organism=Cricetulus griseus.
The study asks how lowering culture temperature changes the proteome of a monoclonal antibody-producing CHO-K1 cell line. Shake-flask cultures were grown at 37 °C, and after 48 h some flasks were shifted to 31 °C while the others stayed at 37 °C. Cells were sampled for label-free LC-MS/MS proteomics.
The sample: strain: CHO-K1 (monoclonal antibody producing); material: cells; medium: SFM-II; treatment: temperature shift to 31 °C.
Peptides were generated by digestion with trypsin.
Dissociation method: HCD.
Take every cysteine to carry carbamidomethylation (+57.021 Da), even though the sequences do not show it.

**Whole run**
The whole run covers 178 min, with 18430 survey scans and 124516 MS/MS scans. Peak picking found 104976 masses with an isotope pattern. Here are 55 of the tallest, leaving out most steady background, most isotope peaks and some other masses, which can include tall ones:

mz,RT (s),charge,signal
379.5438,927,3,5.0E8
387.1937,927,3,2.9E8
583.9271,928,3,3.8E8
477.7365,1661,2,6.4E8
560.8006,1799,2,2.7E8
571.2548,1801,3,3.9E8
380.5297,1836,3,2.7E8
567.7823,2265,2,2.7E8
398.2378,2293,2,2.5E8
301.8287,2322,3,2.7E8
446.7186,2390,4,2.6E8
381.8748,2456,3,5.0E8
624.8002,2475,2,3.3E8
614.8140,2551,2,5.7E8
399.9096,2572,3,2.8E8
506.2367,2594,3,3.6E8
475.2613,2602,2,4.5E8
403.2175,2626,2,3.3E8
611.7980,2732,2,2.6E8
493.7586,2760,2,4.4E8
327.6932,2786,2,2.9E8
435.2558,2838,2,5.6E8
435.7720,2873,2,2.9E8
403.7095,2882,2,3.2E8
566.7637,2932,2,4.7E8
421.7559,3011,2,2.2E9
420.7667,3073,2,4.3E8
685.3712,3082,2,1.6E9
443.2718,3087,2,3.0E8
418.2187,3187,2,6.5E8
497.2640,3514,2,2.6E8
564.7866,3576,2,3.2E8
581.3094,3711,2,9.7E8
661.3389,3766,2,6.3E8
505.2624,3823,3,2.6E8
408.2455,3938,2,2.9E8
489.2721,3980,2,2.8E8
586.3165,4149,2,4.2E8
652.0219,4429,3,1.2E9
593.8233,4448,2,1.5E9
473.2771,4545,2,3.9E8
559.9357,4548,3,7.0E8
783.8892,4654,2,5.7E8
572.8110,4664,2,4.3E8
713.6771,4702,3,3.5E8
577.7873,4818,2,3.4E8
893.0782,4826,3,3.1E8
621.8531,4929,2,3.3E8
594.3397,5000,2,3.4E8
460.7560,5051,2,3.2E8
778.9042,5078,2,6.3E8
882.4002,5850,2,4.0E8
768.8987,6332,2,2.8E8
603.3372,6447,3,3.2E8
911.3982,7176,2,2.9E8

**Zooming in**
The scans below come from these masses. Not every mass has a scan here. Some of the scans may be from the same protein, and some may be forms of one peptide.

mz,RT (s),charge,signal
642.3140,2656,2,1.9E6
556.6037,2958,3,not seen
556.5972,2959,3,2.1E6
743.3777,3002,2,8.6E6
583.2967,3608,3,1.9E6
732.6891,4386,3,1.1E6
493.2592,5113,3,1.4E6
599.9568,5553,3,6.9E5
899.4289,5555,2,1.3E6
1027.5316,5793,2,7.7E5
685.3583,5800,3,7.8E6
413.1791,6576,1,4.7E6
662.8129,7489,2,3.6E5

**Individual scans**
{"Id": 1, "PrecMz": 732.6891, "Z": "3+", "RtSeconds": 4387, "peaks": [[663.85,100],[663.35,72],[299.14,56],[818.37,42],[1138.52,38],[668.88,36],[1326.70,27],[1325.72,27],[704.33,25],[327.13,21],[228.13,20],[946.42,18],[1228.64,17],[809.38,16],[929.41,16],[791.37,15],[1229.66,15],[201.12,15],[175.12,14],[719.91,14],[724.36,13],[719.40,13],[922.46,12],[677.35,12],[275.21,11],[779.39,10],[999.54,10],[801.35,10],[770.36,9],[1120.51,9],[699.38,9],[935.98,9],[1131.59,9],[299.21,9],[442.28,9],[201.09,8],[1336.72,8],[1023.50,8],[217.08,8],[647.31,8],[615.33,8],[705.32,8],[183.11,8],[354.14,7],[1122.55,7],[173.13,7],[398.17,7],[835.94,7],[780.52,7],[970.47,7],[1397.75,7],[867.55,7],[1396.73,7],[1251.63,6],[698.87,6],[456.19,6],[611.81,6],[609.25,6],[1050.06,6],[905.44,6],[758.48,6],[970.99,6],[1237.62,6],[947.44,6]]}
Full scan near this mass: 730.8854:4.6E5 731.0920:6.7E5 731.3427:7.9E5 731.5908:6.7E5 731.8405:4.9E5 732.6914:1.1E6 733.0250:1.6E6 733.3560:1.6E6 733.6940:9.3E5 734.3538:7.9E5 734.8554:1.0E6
Ion assignments:
275.21,y2
299.14,a2
327.13,b2
398.17,b3
663.35,y12^2+
663.85,y12^2+ M+1
698.87,y13^2+
699.38,y13^2+ M+1
758.48,y6
770.36,y14-NH3^2+
1131.59,y10
1228.64,y11
1325.72,y12
1396.73,y13
Candidate peptides: {"YYAELCAPPGNSDLEQLKK": "good, 90%"}

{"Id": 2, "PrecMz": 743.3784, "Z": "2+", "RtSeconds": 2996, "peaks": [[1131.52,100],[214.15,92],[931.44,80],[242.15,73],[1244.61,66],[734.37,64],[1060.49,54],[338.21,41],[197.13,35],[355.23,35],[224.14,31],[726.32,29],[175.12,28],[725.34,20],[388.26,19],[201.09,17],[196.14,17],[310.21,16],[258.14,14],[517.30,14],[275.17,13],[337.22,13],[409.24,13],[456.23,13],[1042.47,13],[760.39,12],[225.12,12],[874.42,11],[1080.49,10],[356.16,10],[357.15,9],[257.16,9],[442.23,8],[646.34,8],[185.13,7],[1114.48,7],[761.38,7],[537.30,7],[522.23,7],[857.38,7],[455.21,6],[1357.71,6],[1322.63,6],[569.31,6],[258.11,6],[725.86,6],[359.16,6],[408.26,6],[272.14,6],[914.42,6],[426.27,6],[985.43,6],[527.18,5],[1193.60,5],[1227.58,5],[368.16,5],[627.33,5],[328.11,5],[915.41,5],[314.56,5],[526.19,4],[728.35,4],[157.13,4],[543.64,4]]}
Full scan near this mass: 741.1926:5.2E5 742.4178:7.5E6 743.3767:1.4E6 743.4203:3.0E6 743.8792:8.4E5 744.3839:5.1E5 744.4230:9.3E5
Ion assignments:
157.13,internal IA-CO
185.13,internal IA
201.09,internal AE
214.15,a2
224.14,b2-H2O
225.12,b2-NH3
242.15,b2
257.16,y2-H2O
258.14,y2-NH3
275.17,y2
337.22,b3-H2O
338.21,b3-NH3
355.23,b3
388.26,y3
408.26,b4-H2O
409.24,b4-NH3
426.27,b4
517.30,y4
522.23,y9-NH3^2+
537.30,b5-H2O
646.34,y5
734.37,precursor-H2O^2+
760.39,y6
874.42,y7
914.42,y8-NH3
931.44,y8
1042.47,y9-H2O
1060.49,y9
1080.49,b10-H2O
1114.48,y10-NH3
1131.52,y10
1227.58,y11-NH3
1244.61,y11
1322.63,b12-NH3
1357.71,y12
Candidate peptides: {"QLIAEGNNEELQK": "firm, 99%"}

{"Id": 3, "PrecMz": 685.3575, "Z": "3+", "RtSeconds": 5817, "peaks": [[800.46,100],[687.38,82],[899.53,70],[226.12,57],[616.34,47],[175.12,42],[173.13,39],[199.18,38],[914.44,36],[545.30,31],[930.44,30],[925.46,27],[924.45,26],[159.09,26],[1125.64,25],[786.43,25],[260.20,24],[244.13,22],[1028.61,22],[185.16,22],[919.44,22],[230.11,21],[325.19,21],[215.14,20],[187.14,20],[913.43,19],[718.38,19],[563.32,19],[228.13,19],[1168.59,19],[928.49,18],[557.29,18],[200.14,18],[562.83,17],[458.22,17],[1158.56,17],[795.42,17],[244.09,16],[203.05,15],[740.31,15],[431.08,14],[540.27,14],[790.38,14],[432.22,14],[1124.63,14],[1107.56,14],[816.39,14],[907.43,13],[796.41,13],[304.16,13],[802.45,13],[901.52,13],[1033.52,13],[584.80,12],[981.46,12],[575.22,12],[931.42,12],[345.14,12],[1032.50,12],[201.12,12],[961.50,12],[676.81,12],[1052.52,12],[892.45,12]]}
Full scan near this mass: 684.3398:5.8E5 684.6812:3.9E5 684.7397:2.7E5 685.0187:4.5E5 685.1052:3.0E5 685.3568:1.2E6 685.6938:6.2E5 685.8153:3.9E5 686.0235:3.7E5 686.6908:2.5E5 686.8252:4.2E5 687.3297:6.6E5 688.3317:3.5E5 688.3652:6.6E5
Ion assignments:
175.12,y1
187.14,a2
215.14,b2
304.16,y2
325.19,internal PQV
345.14,internal TDQ
432.22,y3
458.22,b4
540.27,b5-NH3
545.30,y4
557.29,b5
562.83,y10^2+
616.34,y5
687.38,y6
800.46,y7
816.39,b7
899.53,y8
930.44,b8
1124.63,y10
Candidate peptides: {"LTDQVMQNPQVLAALQER": "firm, 99%"}

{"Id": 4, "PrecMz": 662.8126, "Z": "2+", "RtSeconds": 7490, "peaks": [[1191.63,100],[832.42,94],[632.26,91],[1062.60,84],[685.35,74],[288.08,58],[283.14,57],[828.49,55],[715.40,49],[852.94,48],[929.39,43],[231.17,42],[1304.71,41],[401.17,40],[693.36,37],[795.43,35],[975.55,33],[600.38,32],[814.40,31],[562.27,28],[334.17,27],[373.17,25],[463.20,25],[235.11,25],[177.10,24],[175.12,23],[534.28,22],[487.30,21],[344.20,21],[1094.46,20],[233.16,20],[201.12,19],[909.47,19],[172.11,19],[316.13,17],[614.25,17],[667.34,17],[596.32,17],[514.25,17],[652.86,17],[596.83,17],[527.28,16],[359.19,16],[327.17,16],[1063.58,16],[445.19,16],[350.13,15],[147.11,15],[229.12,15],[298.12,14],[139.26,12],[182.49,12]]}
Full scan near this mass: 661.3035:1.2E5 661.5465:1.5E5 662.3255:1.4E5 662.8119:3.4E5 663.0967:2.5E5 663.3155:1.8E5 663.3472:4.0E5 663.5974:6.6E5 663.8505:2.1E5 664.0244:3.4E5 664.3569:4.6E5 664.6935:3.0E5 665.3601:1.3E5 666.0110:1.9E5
Ion assignments:
231.17,y2
235.11,b2
350.13,b3
596.32,y5
632.26,b6
693.36,y6
929.39,b9-H2O
1094.46,b10
Candidate peptides: {"FSDPGQPMSFVL": "good, 85%"}

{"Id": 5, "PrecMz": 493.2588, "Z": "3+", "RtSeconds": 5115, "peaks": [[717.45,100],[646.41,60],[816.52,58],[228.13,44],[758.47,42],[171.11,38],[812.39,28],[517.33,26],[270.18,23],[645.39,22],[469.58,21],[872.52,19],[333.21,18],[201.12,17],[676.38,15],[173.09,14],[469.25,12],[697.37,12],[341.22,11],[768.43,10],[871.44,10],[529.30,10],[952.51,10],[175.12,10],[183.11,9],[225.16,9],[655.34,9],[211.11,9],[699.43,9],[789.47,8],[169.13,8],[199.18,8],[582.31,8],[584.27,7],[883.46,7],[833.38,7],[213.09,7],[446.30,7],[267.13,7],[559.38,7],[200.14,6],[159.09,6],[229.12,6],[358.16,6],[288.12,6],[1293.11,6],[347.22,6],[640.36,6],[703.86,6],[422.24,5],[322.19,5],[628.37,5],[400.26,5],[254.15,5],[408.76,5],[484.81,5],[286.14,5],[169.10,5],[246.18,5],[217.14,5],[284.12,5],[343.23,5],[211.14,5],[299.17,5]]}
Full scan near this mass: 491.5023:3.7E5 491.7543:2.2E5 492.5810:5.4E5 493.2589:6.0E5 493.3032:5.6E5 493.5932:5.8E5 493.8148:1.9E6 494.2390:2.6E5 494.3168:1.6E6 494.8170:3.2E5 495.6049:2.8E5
Ion assignments:
169.10,b2
175.12,y1
284.12,b3
400.26,y3
469.58,y11^3+
529.30,y4
655.34,y10^2+
676.38,y5
703.86,y11^2+
789.47,y6
952.51,y7
Candidate peptides: {"APDLEYLFEKPR": "good, 90%"}
Another precursor seems to contribute: LNLQGLLSK [z=2] - b2 228.13, b3 341.22, y3 347.22, y5 517.33, y6 645.39, y7 758.47, y8 872.52

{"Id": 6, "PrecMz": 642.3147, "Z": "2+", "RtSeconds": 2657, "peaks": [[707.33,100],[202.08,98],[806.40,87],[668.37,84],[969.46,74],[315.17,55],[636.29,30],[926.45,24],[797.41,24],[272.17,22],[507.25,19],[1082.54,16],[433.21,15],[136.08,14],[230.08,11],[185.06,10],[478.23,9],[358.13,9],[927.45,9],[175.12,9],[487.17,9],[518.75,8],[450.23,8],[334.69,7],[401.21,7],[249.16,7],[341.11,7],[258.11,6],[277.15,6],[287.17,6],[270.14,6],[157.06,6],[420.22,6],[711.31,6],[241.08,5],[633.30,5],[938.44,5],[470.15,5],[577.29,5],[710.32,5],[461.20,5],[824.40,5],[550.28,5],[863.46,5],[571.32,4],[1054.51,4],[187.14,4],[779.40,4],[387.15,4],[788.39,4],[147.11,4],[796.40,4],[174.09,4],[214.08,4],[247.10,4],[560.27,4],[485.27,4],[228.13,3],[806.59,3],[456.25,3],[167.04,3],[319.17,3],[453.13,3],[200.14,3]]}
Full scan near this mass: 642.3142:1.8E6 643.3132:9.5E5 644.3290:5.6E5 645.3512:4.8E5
Ion assignments:
136.08,imm(Y)
174.09,a2
175.12,y1
185.06,b2-NH3
200.14,internal NL-CO
202.08,b2
228.13,internal NL
249.16,internal LY-CO
277.15,internal LY
287.17,a3
315.17,b3
319.17,y3
420.22,y4
450.23,a4
461.20,b4-NH3
478.23,b4
507.25,y5
560.27,b5-NH3
577.29,b5
633.30,precursor-H2O^2+
636.29,y6
707.33,y7
788.39,y8-H2O
806.40,y8
969.46,y9
1082.54,y10
Candidate peptides: {"SNLYVAESTSGR": "firm, 99%"}
Another precursor seems to contribute: DNQEEPGLEPR [z=2] - b2 230.08, y2 272.17, b3 358.13, y3 401.21, b4 487.17, y5 571.32, y6 668.37, y7 797.41, y8 926.45, y9 1054.51

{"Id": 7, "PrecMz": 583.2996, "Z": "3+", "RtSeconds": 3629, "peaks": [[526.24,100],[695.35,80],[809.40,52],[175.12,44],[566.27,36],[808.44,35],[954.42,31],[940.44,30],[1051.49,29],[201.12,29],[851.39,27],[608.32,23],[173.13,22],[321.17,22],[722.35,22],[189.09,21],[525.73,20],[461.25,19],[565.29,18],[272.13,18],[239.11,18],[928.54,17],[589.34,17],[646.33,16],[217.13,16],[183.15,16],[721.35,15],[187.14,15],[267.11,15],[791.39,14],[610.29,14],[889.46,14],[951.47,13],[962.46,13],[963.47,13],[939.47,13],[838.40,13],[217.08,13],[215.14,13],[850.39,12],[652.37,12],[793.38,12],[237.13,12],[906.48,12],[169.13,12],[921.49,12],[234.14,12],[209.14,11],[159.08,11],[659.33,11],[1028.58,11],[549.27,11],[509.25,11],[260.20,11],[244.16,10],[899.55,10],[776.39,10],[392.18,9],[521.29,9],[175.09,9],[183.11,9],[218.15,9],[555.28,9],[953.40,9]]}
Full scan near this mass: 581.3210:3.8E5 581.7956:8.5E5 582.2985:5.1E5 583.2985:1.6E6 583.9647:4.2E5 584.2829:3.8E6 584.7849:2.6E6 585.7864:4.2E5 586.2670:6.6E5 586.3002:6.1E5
Ion assignments:
189.09,b2
234.14,y2
321.17,y3
521.29,y5
608.32,y6
646.33,b6
695.35,y7
791.39,b7-H2O
808.44,y8
809.40,b7
939.47,y9
940.44,b8
Candidate peptides: {"STLKDTYMLSSTVSSK": "good, 90%"}

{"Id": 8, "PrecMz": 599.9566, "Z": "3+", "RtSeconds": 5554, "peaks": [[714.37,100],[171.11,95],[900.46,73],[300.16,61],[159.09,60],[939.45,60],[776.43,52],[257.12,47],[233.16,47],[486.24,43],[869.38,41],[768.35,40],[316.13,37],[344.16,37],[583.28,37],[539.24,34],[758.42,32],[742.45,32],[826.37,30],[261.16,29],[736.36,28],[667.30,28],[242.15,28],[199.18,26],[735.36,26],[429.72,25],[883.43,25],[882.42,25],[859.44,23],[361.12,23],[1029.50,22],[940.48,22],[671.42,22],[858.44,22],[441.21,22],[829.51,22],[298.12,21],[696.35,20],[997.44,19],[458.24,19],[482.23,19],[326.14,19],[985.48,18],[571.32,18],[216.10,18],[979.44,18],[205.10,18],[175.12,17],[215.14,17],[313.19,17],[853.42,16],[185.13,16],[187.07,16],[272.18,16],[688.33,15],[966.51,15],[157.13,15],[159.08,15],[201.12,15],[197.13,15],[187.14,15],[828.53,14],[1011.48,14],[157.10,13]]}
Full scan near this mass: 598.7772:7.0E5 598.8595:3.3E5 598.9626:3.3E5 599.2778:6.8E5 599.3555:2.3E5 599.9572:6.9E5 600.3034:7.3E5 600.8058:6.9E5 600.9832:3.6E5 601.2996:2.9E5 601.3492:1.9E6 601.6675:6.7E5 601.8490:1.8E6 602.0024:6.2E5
Ion assignments:
175.12,y1
361.12,b3
539.24,y4
667.30,y5
688.33,b6
768.35,y6
869.38,y7
979.44,y8-H2O
997.44,y8
Candidate peptides: {"MNDLTIIQTTQGFCR": "good, 90%"}

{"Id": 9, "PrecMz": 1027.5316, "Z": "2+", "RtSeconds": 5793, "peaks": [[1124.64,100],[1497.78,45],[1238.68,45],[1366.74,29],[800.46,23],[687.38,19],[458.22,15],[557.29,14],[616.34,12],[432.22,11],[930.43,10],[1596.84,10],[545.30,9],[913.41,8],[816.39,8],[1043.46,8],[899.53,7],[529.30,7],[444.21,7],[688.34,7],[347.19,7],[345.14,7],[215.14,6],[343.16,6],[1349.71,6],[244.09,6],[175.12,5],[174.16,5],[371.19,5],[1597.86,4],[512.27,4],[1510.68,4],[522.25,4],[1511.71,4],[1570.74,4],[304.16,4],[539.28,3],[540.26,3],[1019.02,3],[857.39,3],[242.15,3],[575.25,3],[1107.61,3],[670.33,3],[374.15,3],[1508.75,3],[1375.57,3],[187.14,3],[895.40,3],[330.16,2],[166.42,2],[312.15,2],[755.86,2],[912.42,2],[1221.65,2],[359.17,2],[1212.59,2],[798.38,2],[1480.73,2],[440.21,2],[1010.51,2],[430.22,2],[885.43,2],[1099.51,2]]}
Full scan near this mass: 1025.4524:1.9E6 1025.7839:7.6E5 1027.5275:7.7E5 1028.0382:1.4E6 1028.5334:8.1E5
The same neutral mass as scan 3, in a different charge state and at about the same time. Recurring here: scan 3's y2, y3, y4, y5, y6, y7, y8 and y10.
Ion assignments:
175.12,y1
187.14,a2
215.14,b2
242.15,internal LQ
244.09,internal DQ
304.16,y2
312.15,b3-H2O
330.16,b3
343.16,internal DQV
345.14,internal TDQ
359.17,internal QVM
371.19,internal LQE
374.15,internal MQN
432.22,y3
440.21,b4-H2O
444.21,internal TDQV
458.22,b4
529.30,a5
539.28,b5-H2O
540.26,b5-NH3
545.30,y4
557.29,b5
616.34,y5
687.38,y6
688.34,b6
798.38,b7-H2O
800.46,y7
816.39,b7
899.53,y8
912.42,b8-H2O
913.41,b8-NH3
930.43,b8
1019.02,precursor-NH3^2+
1107.61,y10-NH3
1124.64,y10
1221.65,y11-NH3
1238.68,y11
1366.74,y12
1497.78,y13
1596.84,y14
Candidate peptides: {"LTDQVMQNPQVLAALQER": "firm, 99%"}

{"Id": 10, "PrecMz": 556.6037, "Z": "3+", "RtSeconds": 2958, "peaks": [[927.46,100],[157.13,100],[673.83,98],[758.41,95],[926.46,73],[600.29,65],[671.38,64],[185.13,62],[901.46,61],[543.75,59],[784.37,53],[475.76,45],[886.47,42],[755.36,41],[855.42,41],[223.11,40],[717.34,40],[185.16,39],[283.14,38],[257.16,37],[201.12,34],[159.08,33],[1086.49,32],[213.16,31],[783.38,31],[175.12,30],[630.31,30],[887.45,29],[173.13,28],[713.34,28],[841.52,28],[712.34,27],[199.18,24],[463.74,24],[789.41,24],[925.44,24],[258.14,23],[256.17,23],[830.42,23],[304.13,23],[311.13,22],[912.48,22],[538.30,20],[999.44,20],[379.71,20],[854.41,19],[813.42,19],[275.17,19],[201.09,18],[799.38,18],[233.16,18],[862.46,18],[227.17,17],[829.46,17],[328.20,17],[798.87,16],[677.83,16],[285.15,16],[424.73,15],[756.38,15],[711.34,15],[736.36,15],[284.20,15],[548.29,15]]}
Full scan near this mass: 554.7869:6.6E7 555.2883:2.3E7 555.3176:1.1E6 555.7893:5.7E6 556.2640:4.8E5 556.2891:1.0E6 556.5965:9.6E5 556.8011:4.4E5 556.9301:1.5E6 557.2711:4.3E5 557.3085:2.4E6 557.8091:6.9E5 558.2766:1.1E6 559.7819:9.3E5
Ion assignments:
159.08,b2
258.14,y2-NH3
275.17,y2
304.13,b3-H2O
463.74,y8^2+
543.75,y9^2+
600.29,y10^2+
673.83,y11^2+
755.36,y12^2+
789.41,y7
798.87,y13^2+
799.38,y13^2+ M+1
926.46,y8
1086.49,y9
Candidate peptides: {"ASYFICHDQGTIQK": "good, 90%"}
Another precursor seems to contribute: GGLGASPLQSAR [z=2] - y1 175.12, b4 285.15, y6 671.38, y7 758.41, y9 886.47

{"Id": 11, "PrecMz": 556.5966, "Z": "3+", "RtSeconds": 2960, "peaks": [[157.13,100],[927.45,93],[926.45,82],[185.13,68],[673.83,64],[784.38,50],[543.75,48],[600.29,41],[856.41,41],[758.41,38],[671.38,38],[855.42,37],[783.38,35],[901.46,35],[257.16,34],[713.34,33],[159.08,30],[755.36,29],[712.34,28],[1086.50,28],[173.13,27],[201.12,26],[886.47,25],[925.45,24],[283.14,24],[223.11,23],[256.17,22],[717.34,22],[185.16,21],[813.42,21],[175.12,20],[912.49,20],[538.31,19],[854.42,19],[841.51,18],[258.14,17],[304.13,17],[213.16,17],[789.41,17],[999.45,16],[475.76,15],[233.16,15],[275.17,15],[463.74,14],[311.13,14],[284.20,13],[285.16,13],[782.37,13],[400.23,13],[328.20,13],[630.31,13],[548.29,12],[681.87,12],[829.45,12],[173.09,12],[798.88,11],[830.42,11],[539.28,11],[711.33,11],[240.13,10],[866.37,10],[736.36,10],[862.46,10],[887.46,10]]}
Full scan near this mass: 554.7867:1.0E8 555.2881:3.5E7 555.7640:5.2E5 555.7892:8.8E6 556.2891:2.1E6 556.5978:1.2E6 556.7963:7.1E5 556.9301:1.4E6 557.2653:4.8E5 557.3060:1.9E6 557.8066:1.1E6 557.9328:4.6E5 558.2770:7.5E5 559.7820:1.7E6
The same precursor as scan 10 and at about the same time. The peaks in common include that scan's y8, y8^2+, y9, y9^2+, y10^2+, y11^2+, y12^2+ and y13^2+.
Ion assignments:
159.08,b2
258.14,y2-NH3
275.17,y2
304.13,b3-H2O
463.74,y8^2+
543.75,y9^2+
600.29,y10^2+
673.83,y11^2+
755.36,y12^2+
789.41,y7
798.88,y13^2+
926.45,y8
927.45,y8 M+1
1086.50,y9
Candidate peptides: {"ASYFICHDQGTIQK": "firm, 99%"}
Another precursor seems to contribute: GGLGASPLQSAR [z=2] - y1 175.12, b4 285.16, y6 671.38, y7 758.41, y8 829.45, y9 886.47

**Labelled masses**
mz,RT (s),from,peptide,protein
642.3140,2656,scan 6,SNLYVAESTSGR,Mrpl22
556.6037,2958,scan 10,ASYFICHDQGTIQK,Pgm2
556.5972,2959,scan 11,ASYFICHDQGTIQK,Pgm2
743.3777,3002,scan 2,QLIAEGNNEELQK,Pgm2
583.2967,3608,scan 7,STLKDTYMLSSTVSSK,Pgm2
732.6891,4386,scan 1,YYAELCAPPGNSDLEQLKK,Pgm2
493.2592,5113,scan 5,APDLEYLFEKPR,Sdhaf2
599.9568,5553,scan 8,MNDLTIIQTTQGFCR,Pgm2
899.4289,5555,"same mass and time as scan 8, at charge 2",MNDLTIIQTTQGFCR,Pgm2
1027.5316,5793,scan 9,LTDQVMQNPQVLAALQER,Nap1l4
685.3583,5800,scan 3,LTDQVMQNPQVLAALQER,Nap1l4
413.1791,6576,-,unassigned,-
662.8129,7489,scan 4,FSDPGQPMSFVL,Nap1l4

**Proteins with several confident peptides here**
- Scans 1, 2, 7, 8, 10 and 11: 5 peptides of Phosphoglucomutase-2 (Pgm2, G3IFE7). These scans cover residues 45-57, 81-95, 375-390, 487-500 and 576-594 of its 620 residues.
- Scans 3, 4 and 9: 2 peptides of Nucleosome assembly protein 1-like 4 (Nap1l4, A0A8C2MEZ2). These scans cover residues 27-44 and 195-206 of its 386 residues.